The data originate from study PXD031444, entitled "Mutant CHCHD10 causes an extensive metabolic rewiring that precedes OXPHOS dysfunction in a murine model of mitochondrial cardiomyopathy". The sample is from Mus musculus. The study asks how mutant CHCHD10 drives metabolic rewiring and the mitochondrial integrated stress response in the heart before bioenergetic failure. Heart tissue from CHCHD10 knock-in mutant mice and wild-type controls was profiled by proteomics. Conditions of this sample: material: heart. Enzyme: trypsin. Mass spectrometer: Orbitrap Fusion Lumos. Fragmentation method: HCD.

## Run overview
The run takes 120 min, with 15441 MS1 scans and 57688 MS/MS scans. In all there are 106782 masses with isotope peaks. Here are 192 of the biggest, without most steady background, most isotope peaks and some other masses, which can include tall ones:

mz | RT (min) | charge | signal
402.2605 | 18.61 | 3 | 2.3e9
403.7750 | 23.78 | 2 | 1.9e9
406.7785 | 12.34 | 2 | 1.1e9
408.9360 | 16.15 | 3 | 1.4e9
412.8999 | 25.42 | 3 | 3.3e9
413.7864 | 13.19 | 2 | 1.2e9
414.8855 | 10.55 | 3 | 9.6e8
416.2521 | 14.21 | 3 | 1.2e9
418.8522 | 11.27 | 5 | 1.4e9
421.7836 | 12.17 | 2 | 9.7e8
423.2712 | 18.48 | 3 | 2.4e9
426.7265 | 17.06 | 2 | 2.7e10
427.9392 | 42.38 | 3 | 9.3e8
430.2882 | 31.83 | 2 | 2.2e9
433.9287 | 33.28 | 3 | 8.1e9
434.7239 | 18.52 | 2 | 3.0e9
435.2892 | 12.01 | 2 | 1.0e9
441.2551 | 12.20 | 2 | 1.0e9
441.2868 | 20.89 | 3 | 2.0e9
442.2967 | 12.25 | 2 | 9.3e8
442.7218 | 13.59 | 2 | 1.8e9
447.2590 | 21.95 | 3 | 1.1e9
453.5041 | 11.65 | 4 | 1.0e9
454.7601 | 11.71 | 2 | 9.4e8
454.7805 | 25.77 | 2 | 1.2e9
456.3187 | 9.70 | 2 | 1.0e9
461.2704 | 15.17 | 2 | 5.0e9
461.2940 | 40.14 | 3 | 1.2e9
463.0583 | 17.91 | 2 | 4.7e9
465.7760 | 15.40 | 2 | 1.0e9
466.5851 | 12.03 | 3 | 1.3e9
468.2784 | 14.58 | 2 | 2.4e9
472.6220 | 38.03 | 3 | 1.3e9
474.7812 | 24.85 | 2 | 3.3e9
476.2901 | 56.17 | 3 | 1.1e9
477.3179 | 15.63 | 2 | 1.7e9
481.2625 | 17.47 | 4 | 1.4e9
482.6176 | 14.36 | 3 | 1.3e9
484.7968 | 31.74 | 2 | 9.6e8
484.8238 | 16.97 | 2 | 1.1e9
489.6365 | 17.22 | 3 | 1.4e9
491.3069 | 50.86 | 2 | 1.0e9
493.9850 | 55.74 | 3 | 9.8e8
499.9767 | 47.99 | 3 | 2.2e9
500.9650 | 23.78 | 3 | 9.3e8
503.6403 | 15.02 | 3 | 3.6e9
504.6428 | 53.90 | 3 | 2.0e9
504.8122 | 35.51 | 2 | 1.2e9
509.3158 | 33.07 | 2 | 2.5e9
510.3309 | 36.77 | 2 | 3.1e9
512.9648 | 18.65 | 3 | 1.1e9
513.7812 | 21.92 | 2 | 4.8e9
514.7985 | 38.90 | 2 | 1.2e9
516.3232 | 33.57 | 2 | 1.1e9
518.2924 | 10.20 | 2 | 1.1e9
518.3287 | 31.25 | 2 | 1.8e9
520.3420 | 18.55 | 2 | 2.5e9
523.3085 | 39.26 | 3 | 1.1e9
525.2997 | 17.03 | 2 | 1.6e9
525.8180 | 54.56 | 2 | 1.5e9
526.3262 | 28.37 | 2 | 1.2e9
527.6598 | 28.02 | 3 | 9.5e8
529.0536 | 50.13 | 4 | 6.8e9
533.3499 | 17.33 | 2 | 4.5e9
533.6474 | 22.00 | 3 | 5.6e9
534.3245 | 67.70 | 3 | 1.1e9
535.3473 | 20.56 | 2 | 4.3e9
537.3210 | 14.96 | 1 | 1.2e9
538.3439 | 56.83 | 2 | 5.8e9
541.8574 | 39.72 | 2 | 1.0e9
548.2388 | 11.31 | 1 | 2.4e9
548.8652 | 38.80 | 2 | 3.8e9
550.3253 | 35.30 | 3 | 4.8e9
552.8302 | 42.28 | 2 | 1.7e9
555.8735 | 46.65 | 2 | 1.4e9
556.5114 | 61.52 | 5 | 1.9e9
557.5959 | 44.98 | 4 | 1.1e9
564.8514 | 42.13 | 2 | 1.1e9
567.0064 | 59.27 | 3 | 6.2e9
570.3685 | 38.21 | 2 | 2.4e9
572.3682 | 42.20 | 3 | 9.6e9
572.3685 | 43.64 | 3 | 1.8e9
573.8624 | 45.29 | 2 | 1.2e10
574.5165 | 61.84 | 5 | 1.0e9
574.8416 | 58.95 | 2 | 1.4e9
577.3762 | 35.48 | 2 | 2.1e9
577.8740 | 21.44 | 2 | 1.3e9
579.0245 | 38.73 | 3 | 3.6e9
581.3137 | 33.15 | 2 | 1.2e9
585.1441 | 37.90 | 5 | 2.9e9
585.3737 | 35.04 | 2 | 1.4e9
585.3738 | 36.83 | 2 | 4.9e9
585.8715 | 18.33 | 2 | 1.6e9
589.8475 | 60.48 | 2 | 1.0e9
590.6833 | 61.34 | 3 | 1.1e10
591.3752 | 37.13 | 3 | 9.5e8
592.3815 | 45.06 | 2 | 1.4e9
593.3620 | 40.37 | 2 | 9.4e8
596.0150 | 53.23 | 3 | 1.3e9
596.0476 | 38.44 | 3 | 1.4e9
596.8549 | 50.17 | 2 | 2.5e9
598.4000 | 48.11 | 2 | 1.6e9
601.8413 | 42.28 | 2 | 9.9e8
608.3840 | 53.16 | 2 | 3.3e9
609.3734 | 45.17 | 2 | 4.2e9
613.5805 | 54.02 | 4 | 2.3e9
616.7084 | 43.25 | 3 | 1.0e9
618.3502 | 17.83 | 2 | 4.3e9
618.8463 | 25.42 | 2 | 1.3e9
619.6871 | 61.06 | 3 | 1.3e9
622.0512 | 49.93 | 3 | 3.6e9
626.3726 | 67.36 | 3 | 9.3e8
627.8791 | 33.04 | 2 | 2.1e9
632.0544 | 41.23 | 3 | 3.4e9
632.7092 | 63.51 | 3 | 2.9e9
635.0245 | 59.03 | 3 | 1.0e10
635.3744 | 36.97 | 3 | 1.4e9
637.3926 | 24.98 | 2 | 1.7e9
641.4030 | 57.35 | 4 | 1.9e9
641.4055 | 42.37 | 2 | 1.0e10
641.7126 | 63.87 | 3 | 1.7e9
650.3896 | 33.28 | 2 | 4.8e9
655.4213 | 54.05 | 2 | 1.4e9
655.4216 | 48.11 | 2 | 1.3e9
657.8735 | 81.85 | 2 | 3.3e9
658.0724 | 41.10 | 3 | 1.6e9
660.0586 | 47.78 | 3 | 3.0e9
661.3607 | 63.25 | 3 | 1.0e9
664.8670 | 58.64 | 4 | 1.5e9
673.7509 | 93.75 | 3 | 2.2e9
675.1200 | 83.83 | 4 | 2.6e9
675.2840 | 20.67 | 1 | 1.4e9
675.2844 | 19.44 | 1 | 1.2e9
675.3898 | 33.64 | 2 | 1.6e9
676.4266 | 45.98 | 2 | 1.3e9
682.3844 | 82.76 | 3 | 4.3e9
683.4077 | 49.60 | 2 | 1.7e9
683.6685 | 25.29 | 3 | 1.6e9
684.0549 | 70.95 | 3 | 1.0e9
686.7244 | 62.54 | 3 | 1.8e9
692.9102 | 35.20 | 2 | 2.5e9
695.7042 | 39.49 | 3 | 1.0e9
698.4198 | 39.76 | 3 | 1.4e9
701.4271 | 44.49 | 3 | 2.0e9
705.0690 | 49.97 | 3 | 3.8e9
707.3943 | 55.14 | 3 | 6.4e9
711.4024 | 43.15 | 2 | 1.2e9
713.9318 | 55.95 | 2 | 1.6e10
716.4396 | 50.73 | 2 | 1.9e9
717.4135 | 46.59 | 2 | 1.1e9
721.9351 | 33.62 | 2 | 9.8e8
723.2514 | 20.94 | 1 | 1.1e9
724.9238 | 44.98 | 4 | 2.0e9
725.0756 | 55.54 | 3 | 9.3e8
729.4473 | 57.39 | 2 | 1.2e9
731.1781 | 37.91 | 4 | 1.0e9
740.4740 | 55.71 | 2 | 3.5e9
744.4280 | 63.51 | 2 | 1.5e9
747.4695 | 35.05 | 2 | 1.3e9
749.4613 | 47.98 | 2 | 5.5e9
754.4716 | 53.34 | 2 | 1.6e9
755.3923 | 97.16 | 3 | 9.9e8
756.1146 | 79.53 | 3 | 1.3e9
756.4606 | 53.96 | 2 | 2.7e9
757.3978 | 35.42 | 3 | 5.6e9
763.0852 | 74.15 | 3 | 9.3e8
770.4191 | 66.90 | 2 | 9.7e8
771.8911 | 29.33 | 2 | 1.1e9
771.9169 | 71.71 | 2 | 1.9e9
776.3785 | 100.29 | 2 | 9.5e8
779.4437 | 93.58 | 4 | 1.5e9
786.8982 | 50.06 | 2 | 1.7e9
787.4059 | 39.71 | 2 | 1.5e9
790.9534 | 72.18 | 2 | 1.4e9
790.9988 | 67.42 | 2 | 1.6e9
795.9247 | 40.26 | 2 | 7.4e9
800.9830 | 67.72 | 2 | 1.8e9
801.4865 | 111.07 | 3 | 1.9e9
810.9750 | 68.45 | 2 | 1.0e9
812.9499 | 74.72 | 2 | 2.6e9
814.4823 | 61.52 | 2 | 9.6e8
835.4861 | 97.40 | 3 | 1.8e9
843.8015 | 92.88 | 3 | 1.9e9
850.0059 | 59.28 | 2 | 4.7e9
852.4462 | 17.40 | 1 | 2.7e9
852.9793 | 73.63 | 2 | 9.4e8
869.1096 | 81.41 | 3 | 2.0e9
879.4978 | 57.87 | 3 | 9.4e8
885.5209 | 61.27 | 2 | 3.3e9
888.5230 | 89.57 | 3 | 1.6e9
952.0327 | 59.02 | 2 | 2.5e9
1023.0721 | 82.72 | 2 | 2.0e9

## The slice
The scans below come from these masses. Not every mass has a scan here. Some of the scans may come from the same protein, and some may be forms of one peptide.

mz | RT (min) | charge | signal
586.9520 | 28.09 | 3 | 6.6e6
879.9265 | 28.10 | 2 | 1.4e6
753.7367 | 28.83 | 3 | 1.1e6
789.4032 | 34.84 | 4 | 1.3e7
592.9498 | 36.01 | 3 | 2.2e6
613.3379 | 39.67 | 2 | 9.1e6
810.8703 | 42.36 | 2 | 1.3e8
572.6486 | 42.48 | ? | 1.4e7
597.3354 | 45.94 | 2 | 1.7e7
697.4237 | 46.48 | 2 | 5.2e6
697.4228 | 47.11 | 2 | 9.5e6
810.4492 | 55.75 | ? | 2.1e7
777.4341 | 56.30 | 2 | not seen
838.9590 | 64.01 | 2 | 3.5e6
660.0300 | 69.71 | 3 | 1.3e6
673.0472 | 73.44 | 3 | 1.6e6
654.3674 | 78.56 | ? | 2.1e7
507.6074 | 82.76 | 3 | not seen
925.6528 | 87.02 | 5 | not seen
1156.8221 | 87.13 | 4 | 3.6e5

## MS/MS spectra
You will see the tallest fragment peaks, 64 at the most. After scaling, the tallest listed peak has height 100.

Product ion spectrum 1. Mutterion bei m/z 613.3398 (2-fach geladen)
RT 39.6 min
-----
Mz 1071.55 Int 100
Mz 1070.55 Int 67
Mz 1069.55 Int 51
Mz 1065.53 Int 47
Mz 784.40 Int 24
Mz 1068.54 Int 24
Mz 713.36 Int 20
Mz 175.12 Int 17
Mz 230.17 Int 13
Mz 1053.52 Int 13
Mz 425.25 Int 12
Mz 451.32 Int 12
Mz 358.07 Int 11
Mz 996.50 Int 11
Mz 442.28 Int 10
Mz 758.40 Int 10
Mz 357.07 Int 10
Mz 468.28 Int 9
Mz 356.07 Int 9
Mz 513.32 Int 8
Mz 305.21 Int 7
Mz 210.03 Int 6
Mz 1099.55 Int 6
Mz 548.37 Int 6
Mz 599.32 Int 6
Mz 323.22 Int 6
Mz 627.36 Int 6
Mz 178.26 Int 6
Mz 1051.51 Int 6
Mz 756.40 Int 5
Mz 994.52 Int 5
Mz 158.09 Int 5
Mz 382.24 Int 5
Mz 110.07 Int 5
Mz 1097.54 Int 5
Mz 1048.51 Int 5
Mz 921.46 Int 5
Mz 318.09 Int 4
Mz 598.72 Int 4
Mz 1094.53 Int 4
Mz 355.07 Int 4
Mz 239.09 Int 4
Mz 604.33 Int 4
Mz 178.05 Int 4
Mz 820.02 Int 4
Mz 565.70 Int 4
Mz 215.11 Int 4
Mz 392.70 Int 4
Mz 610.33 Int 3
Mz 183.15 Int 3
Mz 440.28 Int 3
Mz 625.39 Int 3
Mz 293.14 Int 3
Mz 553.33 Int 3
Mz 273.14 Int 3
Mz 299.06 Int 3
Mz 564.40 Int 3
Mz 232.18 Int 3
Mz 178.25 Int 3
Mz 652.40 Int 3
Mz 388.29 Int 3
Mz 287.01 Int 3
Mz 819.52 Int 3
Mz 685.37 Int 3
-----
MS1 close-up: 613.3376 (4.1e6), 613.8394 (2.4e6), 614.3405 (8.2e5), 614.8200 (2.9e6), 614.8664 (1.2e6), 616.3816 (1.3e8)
Peptide matches: {"[TMTpro]-YMNAPLGR": 0.99}
Assignments: 784.40 [b4], 713.36 [b3], 175.12 [y1], 425.25 [y4-NH3], 442.28 [y4], 758.40 [y7], 468.28 [b1], 513.32 [y5], 305.21 [cleaved tag], 599.32 [b2], 627.36 [y6], 756.40 [a4], 158.09 [y1-NH3], 604.33 [prec-H2O^2], 215.11 [y2-NH3], 610.33 [y6-NH3], 440.28 [a1], 685.37 [a3]

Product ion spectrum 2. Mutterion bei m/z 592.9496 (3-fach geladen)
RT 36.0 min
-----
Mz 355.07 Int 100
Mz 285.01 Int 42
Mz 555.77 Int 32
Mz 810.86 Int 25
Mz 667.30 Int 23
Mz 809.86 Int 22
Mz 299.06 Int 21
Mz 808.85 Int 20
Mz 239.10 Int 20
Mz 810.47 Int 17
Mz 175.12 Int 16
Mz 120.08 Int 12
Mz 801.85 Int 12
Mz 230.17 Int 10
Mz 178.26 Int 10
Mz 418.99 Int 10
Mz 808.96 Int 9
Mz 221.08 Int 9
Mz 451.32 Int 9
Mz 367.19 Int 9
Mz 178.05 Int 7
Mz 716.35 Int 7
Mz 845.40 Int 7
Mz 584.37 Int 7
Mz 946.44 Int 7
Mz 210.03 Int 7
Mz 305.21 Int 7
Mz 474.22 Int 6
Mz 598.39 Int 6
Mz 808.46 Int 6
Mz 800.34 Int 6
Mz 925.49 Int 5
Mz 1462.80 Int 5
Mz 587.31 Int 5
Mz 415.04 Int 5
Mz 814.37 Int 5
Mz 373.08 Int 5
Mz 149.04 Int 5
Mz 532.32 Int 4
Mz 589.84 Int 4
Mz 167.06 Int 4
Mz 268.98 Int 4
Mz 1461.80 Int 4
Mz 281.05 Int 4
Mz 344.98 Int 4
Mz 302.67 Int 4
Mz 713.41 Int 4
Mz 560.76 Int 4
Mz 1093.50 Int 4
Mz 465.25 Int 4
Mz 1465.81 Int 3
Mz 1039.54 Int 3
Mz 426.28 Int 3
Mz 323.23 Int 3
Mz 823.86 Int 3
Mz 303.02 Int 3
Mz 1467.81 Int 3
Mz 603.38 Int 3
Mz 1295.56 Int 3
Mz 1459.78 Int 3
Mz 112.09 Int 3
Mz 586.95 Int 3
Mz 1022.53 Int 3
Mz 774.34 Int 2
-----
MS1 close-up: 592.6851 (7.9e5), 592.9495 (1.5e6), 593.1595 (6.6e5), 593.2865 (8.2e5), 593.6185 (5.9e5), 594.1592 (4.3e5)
Peptide matches: {"[TMTpro]-C[Carbamidomethyl]SDFTEEIC[Carbamidomethyl]RR": 0.99}
Assignments: 555.77 [y8^2], 667.30 [b3], 175.12 [y1], 120.08 [Imm-F], 367.19 [y5^2], 716.35 [y5-NH3], 845.40 [y6-NH3], 946.44 [y7-NH3], 305.21 [cleaved tag], 474.22 [y3-NH3], 587.31 [y4-NH3], 814.37 [b4], 302.67 [y4^2], 1093.50 [y8-NH3], 465.25 [b1], 1295.56 [y10-NH3], 112.09 [Imm-R-NH3], 586.95 [prec-H2O^3]

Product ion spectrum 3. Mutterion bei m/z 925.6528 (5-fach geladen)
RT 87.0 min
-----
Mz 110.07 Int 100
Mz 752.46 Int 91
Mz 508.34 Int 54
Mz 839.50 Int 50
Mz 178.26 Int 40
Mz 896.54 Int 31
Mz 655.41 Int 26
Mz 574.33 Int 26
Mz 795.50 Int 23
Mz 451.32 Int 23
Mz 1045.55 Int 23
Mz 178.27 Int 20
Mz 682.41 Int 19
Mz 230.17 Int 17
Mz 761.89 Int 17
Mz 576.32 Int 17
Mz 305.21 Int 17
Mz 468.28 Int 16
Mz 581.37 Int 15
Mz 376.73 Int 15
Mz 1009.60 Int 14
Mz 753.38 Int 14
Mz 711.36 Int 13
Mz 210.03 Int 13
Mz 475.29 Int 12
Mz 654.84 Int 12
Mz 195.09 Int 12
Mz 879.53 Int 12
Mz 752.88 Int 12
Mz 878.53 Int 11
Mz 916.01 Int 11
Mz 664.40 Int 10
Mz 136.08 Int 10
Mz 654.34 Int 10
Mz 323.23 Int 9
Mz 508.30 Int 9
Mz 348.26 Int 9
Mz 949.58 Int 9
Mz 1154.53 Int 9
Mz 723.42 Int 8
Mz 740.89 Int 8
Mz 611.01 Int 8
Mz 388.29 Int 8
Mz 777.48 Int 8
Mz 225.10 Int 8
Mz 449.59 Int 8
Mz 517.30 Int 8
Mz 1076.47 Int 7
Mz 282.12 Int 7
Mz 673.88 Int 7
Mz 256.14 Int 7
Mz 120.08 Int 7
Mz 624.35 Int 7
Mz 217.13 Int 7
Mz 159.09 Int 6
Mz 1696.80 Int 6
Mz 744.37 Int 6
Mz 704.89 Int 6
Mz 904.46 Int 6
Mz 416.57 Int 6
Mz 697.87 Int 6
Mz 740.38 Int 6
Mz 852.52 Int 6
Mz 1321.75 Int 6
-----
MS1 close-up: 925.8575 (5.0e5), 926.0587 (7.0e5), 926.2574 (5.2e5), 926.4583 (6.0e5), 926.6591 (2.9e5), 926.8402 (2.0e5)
Peptide matches: {"[TMTpro]-YLTLTHNC[Carbamidomethyl]NTPWADNWLVDRGDDEAESHGLSPFGK[TMTpro]": 0.90}
Assignments: 110.07 [Imm-H], 752.46 [y4], 508.34 [y2], 839.50 [y5], 896.54 [b5], 655.41 [y3], 574.33 [b7^2], 795.50 [b4], 451.32 [y1], 682.41 [b3], 761.89 [b10^2], 305.21 [cleaved tag], 468.28 [b1], 581.37 [b2], 376.73 [y4^2], 1009.60 [y7], 753.38 [b10-H2O^2 isotope], 711.36 [b9^2], 654.84 [b8^2 isotope], 195.09 [internal-HG], 879.53 [b5-H2O isotope], 752.88 [b10-H2O^2], 878.53 [b5-H2O], 664.40 [b3-H2O], 136.08 [Imm-Y], 654.34 [b8^2], 508.30 [b6-H2O^2], 777.48 [b4-H2O], 225.10 [internal-SH], 517.30 [b6^2], 282.12 [internal-SHG], 120.08 [Imm-F], 159.09 [Imm-W]

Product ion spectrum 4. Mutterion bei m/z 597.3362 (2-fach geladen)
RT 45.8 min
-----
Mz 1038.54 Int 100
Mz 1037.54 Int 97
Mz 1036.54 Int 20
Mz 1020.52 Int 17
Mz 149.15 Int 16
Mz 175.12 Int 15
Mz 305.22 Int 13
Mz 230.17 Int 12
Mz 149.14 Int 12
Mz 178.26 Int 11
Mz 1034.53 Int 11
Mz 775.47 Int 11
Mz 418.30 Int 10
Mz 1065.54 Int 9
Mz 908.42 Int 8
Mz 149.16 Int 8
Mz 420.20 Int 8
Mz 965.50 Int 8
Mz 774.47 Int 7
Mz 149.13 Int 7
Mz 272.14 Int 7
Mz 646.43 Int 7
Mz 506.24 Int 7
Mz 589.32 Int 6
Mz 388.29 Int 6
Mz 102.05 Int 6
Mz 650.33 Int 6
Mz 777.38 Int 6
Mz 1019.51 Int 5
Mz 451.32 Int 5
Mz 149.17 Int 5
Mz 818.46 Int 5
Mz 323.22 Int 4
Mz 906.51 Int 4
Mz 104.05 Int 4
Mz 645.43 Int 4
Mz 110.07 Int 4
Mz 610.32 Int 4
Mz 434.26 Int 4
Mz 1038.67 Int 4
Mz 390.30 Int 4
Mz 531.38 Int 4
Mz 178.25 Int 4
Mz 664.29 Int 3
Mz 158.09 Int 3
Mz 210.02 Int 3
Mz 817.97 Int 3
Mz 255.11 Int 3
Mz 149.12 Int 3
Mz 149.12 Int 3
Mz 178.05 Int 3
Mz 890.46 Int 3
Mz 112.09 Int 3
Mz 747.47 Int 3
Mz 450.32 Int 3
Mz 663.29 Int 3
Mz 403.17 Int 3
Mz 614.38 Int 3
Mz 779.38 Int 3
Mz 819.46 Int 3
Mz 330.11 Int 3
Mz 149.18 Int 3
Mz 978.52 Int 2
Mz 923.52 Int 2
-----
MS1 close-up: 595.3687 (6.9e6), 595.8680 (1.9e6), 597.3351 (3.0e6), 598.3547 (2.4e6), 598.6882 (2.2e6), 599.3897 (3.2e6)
Peptide matches: {"[TMTpro]-LLNEMNR": 0.90}
Assignments: 175.12 [y1], 305.22 [cleaved tag], 418.30 [b1], 420.20 [y3], 774.47 [b4], 272.14 [y2-NH3], 102.05 [Imm-E], 104.05 [Imm-M], 645.43 [b3], 390.30 [a1], 531.38 [b2], 158.09 [y1-NH3], 112.09 [Imm-R-NH3], 663.29 [y5], 403.17 [y3-NH3]

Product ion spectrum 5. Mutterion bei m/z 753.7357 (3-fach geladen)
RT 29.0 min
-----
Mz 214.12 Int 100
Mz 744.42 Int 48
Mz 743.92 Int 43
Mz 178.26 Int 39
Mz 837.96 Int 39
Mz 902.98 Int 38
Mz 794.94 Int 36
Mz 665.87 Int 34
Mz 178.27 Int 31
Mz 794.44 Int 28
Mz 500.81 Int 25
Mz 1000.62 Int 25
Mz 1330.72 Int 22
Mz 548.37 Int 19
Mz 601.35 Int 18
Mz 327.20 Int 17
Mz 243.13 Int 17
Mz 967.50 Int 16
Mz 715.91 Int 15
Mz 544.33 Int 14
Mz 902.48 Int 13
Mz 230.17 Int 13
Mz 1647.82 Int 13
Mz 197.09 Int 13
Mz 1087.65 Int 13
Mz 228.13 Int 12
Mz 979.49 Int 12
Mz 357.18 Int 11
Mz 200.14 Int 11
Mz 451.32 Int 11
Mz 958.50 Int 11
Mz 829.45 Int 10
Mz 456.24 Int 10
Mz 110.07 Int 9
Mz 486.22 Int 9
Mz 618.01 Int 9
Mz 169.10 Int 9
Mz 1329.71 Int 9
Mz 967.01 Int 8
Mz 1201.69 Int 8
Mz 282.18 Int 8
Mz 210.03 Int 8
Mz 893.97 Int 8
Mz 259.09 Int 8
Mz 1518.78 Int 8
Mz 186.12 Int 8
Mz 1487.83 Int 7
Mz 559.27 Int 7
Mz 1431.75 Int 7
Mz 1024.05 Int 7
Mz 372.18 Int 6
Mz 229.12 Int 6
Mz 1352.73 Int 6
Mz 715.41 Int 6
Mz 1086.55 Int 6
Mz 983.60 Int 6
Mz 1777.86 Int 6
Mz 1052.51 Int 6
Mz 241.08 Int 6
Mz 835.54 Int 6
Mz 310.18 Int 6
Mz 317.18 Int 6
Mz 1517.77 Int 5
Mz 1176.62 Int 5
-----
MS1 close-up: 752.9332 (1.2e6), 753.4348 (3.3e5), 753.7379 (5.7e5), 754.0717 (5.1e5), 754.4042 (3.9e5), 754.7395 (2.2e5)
Peptide matches: {"VNLEESTGVENSPAGARPK[TMTpro]": 0.99}
Assignments: 214.12 [b2], 744.42 [y12^2 isotope], 743.92 [y12^2], 837.96 [y14^2], 794.94 [y13^2 isotope], 665.87 [y10^2], 794.44 [y13^2], 500.81 [y7^2], 1000.62 [y7], 548.37 [y2], 601.35 [y9^2], 327.20 [b3], 243.13 [internal-LE], 967.50 [y16^2 isotope], 544.33 [y8^2], 902.48 [y15^2], 197.09 [b2-NH3], 1087.65 [y8], 228.13 [internal-NL], 357.18 [internal-NLE], 200.14 [internal-NL-CO], 451.32 [y1], 829.45 [y14-NH3^2], 456.24 [b4], 486.22 [internal-NLEE], 169.10 [internal-PA], 967.01 [y16^2], 1201.69 [y9], 893.97 [y15-NH3^2], 259.09 [internal-EE], 186.12 [a2], 372.18 [internal-LEE], 229.12 [internal-VE], 715.41 [y11^2], 983.60 [y7-NH3], 241.08 [internal-EE-H2O], 310.18 [b3-NH3]

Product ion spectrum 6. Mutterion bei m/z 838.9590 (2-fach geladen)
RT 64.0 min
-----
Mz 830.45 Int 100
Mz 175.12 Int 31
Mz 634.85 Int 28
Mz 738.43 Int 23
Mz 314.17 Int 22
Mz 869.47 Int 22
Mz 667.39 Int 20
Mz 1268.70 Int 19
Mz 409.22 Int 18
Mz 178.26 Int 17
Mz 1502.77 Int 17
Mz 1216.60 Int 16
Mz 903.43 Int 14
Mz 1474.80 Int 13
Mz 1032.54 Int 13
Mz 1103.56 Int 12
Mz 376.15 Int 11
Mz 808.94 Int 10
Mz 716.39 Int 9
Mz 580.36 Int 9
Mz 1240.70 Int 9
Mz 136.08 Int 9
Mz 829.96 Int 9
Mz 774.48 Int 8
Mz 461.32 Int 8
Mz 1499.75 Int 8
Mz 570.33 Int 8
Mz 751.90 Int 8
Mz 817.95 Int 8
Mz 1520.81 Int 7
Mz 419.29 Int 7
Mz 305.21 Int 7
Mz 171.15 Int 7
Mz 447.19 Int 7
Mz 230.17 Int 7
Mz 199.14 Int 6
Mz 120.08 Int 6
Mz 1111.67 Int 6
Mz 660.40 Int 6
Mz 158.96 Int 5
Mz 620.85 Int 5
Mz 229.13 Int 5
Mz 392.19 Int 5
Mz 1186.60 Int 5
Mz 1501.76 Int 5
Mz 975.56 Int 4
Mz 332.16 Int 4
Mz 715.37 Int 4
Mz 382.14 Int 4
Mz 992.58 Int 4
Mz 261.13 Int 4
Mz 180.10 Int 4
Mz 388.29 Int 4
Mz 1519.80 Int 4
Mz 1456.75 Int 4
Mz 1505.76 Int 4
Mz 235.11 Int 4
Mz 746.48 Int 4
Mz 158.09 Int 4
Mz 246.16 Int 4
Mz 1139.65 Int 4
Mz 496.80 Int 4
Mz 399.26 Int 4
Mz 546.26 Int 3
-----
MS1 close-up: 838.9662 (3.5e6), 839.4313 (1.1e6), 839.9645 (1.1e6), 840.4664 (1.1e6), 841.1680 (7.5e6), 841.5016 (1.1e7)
Peptide matches: {"[TMTpro]-RIAEFAFEYAR": 0.99}
Assignments: 830.45 [prec-NH3^2], 175.12 [y1], 634.85 [b8^2], 314.17 [internal-IAE], 1268.70 [b8], 409.22 [y3], 1216.60 [y10], 903.43 [y7], 716.39 [b9^2], 1240.70 [a8], 136.08 [Imm-Y], 829.96 [prec-H2O^2], 774.48 [b4], 461.32 [b1], 570.33 [b7^2], 751.90 [b10^2], 305.21 [cleaved tag], 120.08 [Imm-F], 229.13 [y2-NH3], 392.19 [y3-NH3], 975.56 [b6-NH3], 992.58 [b6], 235.11 [internal-YA], 746.48 [a4], 158.09 [y1-NH3], 246.16 [y2], 1139.65 [b7], 496.80 [b6^2]

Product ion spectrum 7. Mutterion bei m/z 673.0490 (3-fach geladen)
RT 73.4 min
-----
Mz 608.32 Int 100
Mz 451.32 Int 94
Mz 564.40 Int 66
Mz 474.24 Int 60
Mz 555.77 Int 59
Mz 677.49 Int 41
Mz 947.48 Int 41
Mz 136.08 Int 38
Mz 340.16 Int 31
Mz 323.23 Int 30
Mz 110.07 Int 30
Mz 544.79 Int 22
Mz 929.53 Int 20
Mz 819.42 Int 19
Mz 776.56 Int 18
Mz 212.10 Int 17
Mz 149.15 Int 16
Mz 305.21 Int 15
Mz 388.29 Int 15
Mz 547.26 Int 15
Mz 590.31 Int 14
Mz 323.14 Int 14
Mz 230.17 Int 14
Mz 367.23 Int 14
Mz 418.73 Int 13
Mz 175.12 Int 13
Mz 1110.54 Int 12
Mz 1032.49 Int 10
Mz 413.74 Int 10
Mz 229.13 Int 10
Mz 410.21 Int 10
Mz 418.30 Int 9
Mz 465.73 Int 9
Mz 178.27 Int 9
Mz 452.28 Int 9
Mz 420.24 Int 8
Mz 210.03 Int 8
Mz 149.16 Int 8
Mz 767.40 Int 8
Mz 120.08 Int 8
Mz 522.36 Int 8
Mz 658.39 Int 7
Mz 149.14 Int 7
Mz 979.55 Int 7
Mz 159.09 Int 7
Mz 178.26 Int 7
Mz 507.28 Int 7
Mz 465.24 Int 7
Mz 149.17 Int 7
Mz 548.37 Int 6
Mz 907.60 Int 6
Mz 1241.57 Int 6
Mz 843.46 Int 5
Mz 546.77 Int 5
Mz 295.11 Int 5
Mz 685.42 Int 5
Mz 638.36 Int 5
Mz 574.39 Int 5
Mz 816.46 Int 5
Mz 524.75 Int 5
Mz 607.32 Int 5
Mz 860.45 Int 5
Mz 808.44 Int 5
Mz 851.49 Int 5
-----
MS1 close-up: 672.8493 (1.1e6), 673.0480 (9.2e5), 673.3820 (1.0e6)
Peptide matches: {"[TMTpro]-DSTPNQYMVLIK[TMTpro]": 0.99}
Assignments: 608.32 [b3], 451.32 [y1], 564.40 [y2], 677.49 [y3], 947.48 [b6], 136.08 [Imm-Y], 340.16 [internal-PNQ], 819.42 [b5], 776.56 [y4], 212.10 [internal-PN], 305.21 [cleaved tag], 590.31 [b3-H2O], 1110.54 [b7], 420.24 [b1], 507.28 [b2], 907.60 [y5], 1241.57 [b8], 295.11 [internal-YM]

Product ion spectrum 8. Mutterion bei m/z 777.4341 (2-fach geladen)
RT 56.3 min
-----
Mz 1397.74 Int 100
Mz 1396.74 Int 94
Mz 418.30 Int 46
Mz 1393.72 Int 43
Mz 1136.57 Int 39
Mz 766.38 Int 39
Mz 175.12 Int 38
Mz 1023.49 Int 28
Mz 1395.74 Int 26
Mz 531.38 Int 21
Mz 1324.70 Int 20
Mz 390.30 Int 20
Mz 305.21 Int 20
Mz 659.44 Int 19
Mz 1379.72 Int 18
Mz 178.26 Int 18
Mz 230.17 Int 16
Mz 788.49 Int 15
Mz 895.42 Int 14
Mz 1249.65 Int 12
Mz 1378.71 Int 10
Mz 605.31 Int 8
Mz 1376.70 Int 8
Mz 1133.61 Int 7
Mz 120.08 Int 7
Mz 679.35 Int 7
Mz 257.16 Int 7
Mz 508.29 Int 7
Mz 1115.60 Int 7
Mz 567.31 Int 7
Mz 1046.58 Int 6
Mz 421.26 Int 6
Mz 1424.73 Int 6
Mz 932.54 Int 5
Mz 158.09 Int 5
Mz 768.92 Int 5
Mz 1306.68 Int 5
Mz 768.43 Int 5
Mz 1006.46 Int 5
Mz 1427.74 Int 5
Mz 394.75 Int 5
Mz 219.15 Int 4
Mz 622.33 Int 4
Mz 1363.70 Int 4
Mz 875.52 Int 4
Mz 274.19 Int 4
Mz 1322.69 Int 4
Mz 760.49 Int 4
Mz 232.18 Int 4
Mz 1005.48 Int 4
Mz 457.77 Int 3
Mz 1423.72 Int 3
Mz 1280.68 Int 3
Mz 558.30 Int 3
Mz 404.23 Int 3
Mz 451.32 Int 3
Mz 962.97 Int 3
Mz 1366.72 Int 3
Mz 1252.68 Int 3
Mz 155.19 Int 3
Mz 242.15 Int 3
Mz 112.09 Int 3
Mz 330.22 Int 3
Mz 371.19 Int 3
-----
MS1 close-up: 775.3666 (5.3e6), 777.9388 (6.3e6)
Peptide matches: {"[TMTpro]-LLQESGNSFVR": 0.99}
Assignments: 418.30 [b1], 1136.57 [y10], 766.38 [y7], 175.12 [y1], 1023.49 [y9], 531.38 [b2], 390.30 [a1], 305.21 [cleaved tag], 659.44 [b3], 788.49 [b4], 895.42 [y8], 605.31 [y5-NH3], 1133.61 [b8], 120.08 [Imm-F], 679.35 [y6], 257.16 [y2-NH3], 508.29 [y4], 1115.60 [b8-H2O], 1046.58 [b7], 421.26 [y3], 932.54 [b6], 158.09 [y1-NH3], 768.92 [prec-NH3^2], 768.43 [prec-H2O^2], 1006.46 [y9-NH3], 622.33 [y5], 875.52 [b5], 274.19 [y2], 760.49 [a4], 1005.48 [y9-H2O], 1280.68 [b9], 404.23 [y3-NH3], 1252.68 [a9], 242.15 [internal-LQ], 112.09 [Imm-R-NH3], 371.19 [internal-LQE]

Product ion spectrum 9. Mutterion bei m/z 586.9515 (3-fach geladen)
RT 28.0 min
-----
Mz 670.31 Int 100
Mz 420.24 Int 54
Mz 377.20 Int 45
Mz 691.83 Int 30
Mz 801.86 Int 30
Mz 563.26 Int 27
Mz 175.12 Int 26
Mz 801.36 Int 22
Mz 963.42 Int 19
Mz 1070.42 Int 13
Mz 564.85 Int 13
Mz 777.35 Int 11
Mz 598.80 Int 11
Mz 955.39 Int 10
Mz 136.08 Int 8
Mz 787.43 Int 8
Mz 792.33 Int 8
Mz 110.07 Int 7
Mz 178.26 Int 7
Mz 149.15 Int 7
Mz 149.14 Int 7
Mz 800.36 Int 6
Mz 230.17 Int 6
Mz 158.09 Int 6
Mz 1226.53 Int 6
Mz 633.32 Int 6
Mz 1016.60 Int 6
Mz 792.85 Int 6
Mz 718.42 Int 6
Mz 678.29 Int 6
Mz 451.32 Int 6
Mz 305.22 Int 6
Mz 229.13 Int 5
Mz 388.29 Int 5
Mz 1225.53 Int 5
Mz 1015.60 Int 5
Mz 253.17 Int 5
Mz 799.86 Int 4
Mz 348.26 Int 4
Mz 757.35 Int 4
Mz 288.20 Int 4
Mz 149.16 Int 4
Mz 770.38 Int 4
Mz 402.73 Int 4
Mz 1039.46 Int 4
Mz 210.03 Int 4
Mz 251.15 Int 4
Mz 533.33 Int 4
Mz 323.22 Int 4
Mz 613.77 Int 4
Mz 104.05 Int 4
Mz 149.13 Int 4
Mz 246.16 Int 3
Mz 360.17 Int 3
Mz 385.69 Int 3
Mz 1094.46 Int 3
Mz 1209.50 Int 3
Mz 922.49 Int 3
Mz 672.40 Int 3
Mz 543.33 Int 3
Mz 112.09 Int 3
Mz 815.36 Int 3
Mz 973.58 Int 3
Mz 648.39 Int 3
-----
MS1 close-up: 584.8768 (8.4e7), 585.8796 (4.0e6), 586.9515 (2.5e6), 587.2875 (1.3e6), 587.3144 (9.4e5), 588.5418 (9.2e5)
Peptide matches: {"[TMTpro]-DIRDYNDADMAR": 0.99}
Assignments: 670.31 [y11^2], 420.24 [b1], 377.20 [y3], 691.83 [b9^2], 563.26 [y5], 175.12 [y1], 1070.42 [y9], 598.80 [b7^2], 955.39 [y8], 136.08 [Imm-Y], 787.43 [b4-NH3], 792.33 [y7], 158.09 [y1-NH3], 1226.53 [y10], 678.29 [y6], 305.22 [cleaved tag], 229.13 [y2-NH3], 757.35 [b10^2], 402.73 [b4^2], 533.33 [b2], 613.77 [y10^2], 104.05 [Imm-M], 246.16 [y2], 360.17 [y3-NH3], 1209.50 [y10-NH3], 672.40 [b3-NH3], 112.09 [Imm-R-NH3]

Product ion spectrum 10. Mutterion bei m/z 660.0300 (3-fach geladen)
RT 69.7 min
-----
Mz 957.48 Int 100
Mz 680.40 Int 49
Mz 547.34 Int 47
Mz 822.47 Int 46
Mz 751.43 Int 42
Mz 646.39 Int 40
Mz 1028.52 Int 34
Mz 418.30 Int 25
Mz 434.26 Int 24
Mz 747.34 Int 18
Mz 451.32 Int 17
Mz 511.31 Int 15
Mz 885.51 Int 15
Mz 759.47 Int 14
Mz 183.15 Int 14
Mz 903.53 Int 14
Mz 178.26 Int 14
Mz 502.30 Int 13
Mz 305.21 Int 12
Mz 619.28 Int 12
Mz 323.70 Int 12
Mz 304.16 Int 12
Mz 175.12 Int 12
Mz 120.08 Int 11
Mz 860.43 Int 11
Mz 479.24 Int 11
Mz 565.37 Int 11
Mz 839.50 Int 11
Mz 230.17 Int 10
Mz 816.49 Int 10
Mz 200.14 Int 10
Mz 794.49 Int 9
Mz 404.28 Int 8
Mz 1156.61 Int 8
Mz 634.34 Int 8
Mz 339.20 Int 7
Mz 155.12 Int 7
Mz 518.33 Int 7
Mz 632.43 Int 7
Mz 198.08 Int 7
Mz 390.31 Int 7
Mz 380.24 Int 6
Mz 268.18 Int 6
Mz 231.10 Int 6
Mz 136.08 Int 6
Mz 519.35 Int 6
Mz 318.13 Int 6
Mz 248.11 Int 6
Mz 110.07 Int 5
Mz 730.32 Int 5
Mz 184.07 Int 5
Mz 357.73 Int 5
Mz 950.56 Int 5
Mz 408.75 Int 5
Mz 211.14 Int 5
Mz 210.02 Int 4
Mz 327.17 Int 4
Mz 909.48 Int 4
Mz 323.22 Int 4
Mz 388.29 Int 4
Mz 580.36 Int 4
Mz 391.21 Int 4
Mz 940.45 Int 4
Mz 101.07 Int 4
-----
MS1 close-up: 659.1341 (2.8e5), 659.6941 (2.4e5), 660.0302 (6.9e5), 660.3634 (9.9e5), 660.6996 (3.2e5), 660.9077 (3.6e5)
Peptide matches: {"IFDAAK[TMTpro]APIQWEER": 0.99}
Assignments: 957.48 [y7], 1028.52 [y8], 747.34 [y5], 511.31 [b7^2], 502.30 [b7-H2O^2], 305.21 [cleaved tag], 619.28 [y4], 304.16 [y2], 175.12 [y1], 120.08 [Imm-F], 860.43 [y6], 479.24 [y7^2], 339.20 [internal-PIQ], 730.32 [y5-NH3], 950.56 [b6], 940.45 [y7-NH3], 101.07 [Imm-Q]

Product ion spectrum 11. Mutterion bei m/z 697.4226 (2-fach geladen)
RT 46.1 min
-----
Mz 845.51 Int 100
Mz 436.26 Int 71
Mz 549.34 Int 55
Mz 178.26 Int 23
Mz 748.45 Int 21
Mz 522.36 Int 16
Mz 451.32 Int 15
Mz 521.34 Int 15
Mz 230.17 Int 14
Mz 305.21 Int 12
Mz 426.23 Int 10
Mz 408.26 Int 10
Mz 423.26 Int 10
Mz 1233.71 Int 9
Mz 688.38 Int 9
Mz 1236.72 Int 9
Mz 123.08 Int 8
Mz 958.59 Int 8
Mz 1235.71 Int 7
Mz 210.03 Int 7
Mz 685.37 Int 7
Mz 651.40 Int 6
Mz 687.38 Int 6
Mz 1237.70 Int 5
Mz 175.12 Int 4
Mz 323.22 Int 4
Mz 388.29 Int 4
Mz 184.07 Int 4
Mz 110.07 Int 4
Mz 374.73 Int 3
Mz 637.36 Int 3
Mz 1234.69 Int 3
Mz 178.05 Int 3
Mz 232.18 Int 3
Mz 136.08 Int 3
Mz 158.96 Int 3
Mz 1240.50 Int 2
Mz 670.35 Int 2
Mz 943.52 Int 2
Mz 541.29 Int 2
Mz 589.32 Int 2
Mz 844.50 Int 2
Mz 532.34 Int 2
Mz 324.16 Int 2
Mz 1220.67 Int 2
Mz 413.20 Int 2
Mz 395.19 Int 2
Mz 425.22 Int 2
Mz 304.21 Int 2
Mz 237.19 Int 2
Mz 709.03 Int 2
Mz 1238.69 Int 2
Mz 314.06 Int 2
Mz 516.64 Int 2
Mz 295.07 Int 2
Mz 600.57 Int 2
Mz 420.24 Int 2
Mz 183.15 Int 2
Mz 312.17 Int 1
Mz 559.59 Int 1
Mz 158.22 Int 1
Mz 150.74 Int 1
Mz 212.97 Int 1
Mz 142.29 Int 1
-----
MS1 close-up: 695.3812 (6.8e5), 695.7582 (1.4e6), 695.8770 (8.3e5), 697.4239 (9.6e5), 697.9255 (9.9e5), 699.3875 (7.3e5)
Peptide matches: {"[TMTpro]-MIPPEAK[TMTpro]": 0.99}
Assignments: 845.51 [y5], 436.26 [b1], 549.34 [b2], 748.45 [y4], 522.36 [y2], 451.32 [y1], 521.34 [a2], 305.21 [cleaved tag], 408.26 [a1], 423.26 [y5^2], 958.59 [y6], 651.40 [y3], 374.73 [y4^2], 943.52 [b6], 324.16 [internal-PPE], 395.19 [internal-PPEA]

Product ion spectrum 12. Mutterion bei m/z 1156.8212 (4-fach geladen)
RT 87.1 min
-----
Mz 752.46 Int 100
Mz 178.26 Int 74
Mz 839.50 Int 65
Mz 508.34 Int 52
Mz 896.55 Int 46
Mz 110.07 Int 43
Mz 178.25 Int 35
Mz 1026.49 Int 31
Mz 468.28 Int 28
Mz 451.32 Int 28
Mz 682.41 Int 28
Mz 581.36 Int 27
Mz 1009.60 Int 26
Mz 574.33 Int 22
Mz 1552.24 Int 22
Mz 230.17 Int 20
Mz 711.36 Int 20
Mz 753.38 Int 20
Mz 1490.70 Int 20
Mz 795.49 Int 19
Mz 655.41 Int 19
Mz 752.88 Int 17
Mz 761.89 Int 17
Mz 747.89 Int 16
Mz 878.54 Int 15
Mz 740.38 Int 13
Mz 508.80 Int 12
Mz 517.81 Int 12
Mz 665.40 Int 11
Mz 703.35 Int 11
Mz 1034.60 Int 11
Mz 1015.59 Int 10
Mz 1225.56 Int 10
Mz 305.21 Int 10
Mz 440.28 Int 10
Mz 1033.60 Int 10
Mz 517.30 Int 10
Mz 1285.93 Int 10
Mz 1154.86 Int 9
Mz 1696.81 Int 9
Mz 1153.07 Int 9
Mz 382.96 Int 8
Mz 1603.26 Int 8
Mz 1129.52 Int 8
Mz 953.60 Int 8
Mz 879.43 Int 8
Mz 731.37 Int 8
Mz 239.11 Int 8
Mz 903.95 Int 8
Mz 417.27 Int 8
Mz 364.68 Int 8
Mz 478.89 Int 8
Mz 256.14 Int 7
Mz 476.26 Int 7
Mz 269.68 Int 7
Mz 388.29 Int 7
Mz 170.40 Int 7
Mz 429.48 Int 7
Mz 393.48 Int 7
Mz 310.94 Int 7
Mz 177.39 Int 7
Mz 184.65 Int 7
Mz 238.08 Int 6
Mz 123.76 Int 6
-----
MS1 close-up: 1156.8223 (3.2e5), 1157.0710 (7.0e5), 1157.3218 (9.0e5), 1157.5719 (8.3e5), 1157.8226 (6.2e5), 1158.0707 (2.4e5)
The same neutral mass as scan 3, at another charge and at about the same time. Shared peaks include that scan's b9^2, b10^2, y1, y2, y3, y4, y5 and y7.
Peptide matches: {"[TMTpro]-YLTLTHNC[Carbamidomethyl]NTPWADNWLVDRGDDEAESHGLSPFGK[TMTpro]": 0.90}
Assignments: 752.46 [y4], 839.50 [y5], 508.34 [y2], 896.55 [b5], 110.07 [Imm-H], 468.28 [b1], 451.32 [y1], 682.41 [b3], 581.36 [b2], 1009.60 [y7], 574.33 [b7^2], 711.36 [b9^2], 753.38 [b10-NH3^2], 795.49 [b4], 655.41 [y3], 752.88 [b10-H2O^2], 761.89 [b10^2], 878.54 [b5-H2O], 517.81 [b6^2 isotope], 1034.60 [b6 isotope], 1015.59 [b6-H2O], 305.21 [cleaved tag], 440.28 [a1], 1033.60 [b6], 517.30 [b6^2], 239.11 [internal-TH]

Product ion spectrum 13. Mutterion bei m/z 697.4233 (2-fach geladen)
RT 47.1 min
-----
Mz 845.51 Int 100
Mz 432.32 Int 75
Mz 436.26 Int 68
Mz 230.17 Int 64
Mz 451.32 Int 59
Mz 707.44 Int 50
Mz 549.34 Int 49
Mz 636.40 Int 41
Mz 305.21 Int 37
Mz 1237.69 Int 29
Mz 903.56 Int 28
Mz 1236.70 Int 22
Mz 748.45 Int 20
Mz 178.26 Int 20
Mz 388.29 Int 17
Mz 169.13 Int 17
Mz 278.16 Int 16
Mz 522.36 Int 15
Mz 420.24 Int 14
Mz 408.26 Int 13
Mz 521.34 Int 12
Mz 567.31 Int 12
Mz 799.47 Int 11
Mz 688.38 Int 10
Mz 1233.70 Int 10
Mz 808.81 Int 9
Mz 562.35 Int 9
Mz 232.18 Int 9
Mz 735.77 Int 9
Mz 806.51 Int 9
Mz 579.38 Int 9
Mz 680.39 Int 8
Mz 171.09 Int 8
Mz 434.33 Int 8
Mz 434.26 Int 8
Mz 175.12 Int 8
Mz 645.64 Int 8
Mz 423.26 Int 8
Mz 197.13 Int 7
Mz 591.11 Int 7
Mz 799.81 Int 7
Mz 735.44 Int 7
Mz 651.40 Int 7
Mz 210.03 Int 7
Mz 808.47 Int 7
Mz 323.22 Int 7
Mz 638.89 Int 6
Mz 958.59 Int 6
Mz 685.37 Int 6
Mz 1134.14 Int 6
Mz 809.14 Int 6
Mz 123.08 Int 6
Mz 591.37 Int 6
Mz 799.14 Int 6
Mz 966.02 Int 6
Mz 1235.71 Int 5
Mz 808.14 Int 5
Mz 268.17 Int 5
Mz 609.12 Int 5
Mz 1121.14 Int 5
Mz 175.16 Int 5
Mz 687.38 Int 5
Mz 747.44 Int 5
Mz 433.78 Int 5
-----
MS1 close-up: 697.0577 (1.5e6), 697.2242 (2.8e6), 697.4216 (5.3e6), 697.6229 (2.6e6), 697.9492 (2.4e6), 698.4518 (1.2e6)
The same precursor as scan 11. The peaks in common include that scan's b2, y1, y2, y3, y4, y5, y5^2 and y6.
Peptide matches: {"[TMTpro]-MIPPEAK[TMTpro]": 0.99}
Assignments: 845.51 [y5], 436.26 [b1], 451.32 [y1], 549.34 [b2], 305.21 [cleaved tag], 748.45 [y4], 522.36 [y2], 408.26 [a1], 521.34 [a2], 423.26 [y5^2], 651.40 [y3], 958.59 [y6]

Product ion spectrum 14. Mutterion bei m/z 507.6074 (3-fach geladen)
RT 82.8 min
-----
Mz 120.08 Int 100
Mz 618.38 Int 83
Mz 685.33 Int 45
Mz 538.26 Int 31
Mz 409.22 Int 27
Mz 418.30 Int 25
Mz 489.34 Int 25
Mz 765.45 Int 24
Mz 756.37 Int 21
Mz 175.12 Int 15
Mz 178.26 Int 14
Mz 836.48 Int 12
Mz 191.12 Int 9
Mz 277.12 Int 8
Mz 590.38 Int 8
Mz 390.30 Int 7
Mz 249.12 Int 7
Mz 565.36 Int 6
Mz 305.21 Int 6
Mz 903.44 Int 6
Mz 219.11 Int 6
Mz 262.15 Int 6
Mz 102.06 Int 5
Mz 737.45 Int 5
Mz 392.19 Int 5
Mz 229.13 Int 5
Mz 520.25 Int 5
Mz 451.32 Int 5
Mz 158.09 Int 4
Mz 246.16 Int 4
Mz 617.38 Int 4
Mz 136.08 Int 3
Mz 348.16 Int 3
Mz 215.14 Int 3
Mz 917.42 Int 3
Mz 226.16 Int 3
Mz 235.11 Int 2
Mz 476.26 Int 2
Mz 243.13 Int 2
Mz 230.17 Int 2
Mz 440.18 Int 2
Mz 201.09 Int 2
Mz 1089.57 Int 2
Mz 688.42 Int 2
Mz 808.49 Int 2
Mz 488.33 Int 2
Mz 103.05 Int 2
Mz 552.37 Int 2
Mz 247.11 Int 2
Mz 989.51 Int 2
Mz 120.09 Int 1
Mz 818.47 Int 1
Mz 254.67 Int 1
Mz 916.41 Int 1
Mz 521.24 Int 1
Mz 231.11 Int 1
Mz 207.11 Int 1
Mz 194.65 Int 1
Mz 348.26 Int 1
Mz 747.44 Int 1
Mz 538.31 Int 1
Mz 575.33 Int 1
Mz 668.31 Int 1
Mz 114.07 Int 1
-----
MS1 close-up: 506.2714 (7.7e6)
Relative to scan 6, this peptide measures about 156.10 Da lighter. Recurring here: that scan's y1, y2, y3 and y7. Moved by the same mass: that scan's b4 to 618.38 (b3 here), b6 to 836.48 (b5 here).
Peptide matches: {"[TMTpro]-IAEFAFEYAR": 0.99}
Assignments: 120.08 [Imm-F], 618.38 [b3], 685.33 [y5], 538.26 [y4], 409.22 [y3], 418.30 [b1], 489.34 [b2], 765.45 [b4], 756.37 [y6], 175.12 [y1], 836.48 [b5], 191.12 [internal-FA-CO], 277.12 [internal-EF], 590.38 [a3], 390.30 [a1], 249.12 [internal-EF-CO], 305.21 [cleaved tag], 903.44 [y7], 219.11 [internal-FA], 102.06 [Imm-E], 737.45 [a4], 392.19 [y3-NH3], 229.13 [y2-NH3], 520.25 [y4-H2O], 158.09 [y1-NH3], 246.16 [y2], 136.08 [Imm-Y], 348.16 [internal-AEF], 235.11 [internal-YA], 440.18 [internal-FEY], 201.09 [internal-AE], 808.49 [a5], 818.47 [b5-H2O], 521.24 [y4-NH3], 207.11 [internal-YA-CO], 747.44 [b4-H2O], 668.31 [y5-NH3]

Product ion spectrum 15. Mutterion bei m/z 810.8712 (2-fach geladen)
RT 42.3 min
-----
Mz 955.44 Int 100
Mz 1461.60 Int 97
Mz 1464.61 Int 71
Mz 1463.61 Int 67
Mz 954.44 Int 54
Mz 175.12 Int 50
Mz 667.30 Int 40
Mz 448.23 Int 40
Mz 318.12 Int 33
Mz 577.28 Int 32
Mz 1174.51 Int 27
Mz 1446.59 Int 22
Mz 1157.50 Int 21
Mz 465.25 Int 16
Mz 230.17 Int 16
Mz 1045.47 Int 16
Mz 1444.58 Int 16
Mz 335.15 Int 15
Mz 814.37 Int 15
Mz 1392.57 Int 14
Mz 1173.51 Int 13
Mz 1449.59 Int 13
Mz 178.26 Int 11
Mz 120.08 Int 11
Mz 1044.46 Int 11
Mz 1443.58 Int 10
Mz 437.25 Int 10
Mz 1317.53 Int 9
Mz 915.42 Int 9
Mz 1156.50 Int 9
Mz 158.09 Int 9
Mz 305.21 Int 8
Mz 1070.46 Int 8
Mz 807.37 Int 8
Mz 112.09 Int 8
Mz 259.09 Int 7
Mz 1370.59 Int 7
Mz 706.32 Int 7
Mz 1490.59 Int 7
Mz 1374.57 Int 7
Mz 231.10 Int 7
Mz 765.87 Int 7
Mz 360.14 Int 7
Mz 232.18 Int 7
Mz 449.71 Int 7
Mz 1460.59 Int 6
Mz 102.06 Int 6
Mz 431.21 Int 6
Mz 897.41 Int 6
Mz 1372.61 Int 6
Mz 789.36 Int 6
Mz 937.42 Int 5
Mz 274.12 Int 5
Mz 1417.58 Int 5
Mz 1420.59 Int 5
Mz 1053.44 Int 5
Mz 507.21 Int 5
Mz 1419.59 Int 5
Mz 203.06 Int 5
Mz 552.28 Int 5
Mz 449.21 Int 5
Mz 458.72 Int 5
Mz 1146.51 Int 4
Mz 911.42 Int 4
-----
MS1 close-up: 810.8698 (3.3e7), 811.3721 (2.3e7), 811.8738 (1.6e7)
Relative to scan 2, the neutral mass is about 156.10 Da lighter. Recurring here: that scan's b1, b3, b4 and y1.
Peptide matches: {"[TMTpro]-C[Carbamidomethyl]SDFTEEIC[Carbamidomethyl]R": 0.99}
Assignments: 954.44 [y7], 175.12 [y1], 667.30 [b3], 448.23 [y3], 318.12 [y2-NH3], 577.28 [y4], 465.25 [b1], 335.15 [y2], 814.37 [b4], 1173.51 [b7], 120.08 [Imm-F], 1044.46 [b6], 437.25 [a1], 915.42 [b5], 1156.50 [y9], 158.09 [y1-NH3], 305.21 [cleaved tag], 807.37 [y6], 112.09 [Imm-R-NH3], 706.32 [y5], 360.14 [internal-TEE], 102.06 [Imm-E], 431.21 [y3-NH3], 897.41 [b5-H2O], 789.36 [y6-H2O], 507.21 [internal-FTEE], 552.28 [b2]

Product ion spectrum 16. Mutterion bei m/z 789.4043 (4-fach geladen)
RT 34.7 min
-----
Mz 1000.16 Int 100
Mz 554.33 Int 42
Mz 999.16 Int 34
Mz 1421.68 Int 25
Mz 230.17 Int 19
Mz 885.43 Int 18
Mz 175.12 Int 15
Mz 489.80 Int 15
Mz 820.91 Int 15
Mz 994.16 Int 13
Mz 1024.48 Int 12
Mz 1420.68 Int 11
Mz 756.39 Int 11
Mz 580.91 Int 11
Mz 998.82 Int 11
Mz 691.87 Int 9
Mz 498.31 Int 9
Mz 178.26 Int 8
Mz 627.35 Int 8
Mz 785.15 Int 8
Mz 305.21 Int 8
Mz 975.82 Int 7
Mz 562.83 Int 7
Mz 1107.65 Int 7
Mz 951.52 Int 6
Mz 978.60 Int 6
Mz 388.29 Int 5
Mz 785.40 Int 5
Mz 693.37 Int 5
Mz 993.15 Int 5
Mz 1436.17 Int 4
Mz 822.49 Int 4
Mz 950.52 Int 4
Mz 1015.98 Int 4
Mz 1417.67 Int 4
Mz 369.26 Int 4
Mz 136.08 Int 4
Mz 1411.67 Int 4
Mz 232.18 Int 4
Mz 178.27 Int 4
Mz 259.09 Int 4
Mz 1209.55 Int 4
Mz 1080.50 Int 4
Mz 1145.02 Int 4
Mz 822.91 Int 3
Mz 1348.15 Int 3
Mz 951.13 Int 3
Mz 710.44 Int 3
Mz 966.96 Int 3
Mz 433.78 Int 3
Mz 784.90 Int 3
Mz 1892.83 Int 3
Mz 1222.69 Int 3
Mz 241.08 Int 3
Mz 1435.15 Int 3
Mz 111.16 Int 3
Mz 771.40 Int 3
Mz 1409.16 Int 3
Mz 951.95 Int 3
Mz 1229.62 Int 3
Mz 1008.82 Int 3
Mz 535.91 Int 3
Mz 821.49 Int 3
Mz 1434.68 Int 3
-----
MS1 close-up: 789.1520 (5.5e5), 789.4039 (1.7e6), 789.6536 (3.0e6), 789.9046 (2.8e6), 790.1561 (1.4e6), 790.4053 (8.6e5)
Peptide matches: {"[TMTpro]-K[TMTpro]EEEEEEEEYDEGSNLK[TMTpro]R": 0.99}
Assignments: 554.33 [y7^2], 885.43 [b9^2], 175.12 [y1], 489.80 [y6^2], 820.91 [b8^2], 994.16 [b17^3], 1024.48 [b11^2], 756.39 [b7^2], 691.87 [b6^2], 498.31 [b3^2], 627.35 [b5^2], 785.15 [prec-NH3^4], 305.21 [cleaved tag], 562.83 [b4^2], 1107.65 [y7], 978.60 [y6], 785.40 [prec-NH3^4 isotope], 693.37 [y9^2], 1015.98 [y14^2], 369.26 [b1^2], 136.08 [Imm-Y], 259.09 [internal-EE], 1209.55 [y17^2], 1080.50 [y15^2], 1145.02 [y16^2], 966.96 [b10^2], 433.78 [b2^2], 784.90 [prec-H2O^4], 1222.69 [y8], 241.08 [internal-EE-H2O]

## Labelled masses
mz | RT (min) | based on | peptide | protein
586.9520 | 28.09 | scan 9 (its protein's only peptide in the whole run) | [TMTpro]-DIRDYNDADMAR | Mesd (rests on one peptide)
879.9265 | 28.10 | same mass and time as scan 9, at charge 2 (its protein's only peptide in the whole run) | [TMTpro]-DIRDYNDADMAR | Mesd (rests on one peptide)
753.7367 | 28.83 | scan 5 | VNLEESTGVENSPAGARPK[TMTpro] | Scfd1
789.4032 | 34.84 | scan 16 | [TMTpro]-K[TMTpro]EEEEEEEEYDEGSNLK[TMTpro]R | Mlec
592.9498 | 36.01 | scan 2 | [TMTpro]-C[Carbamidomethyl]SDFTEEIC[Carbamidomethyl]RR | Idh3a
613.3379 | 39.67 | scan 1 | [TMTpro]-YMNAPLGR | Ucp3
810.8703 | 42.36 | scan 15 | [TMTpro]-C[Carbamidomethyl]SDFTEEIC[Carbamidomethyl]R | Idh3a
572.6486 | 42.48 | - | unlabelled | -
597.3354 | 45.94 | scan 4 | [TMTpro]-LLNEMNR | Dpep1
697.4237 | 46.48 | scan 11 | [TMTpro]-MIPPEAK[TMTpro] | Idh3a
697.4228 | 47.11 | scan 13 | [TMTpro]-MIPPEAK[TMTpro] | Idh3a
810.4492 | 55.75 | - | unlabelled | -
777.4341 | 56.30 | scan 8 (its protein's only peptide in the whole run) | [TMTpro]-LLQESGNSFVR | Plcd1 (rests on one peptide)
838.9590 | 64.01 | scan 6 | [TMTpro]-RIAEFAFEYAR | Idh3a
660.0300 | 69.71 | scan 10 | IFDAAK[TMTpro]APIQWEER | Idh3a
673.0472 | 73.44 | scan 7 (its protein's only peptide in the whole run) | [TMTpro]-DSTPNQYMVLIK[TMTpro] | Brap (rests on one peptide)
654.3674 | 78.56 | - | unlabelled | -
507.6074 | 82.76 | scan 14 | [TMTpro]-IAEFAFEYAR | Idh3a
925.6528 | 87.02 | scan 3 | [TMTpro]-YLTLTHNC[Carbamidomethyl]NTPWADNWLVDRGDDEAESHGLSPFGK[TMTpro] | Dpep1
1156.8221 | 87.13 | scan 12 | [TMTpro]-YLTLTHNC[Carbamidomethyl]NTPWADNWLVDRGDDEAESHGLSPFGK[TMTpro] | Dpep1

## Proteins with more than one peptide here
- Scans 2, 6, 10, 11, 13, 14 and 15: 6 peptides of Isocitrate dehydrogenase [NAD] subunit alpha, mitochondrial (Idh3a, Q9D6R2). These scans cover residues 53-66, 79-85, 178-188 and 351-361 of its 366 residues.
- Scans 3, 4 and 12: 2 peptides of Dipeptidase 1 (Dpep1, P31428). These scans cover residues 163-197 and 199-205 of its 410 residues.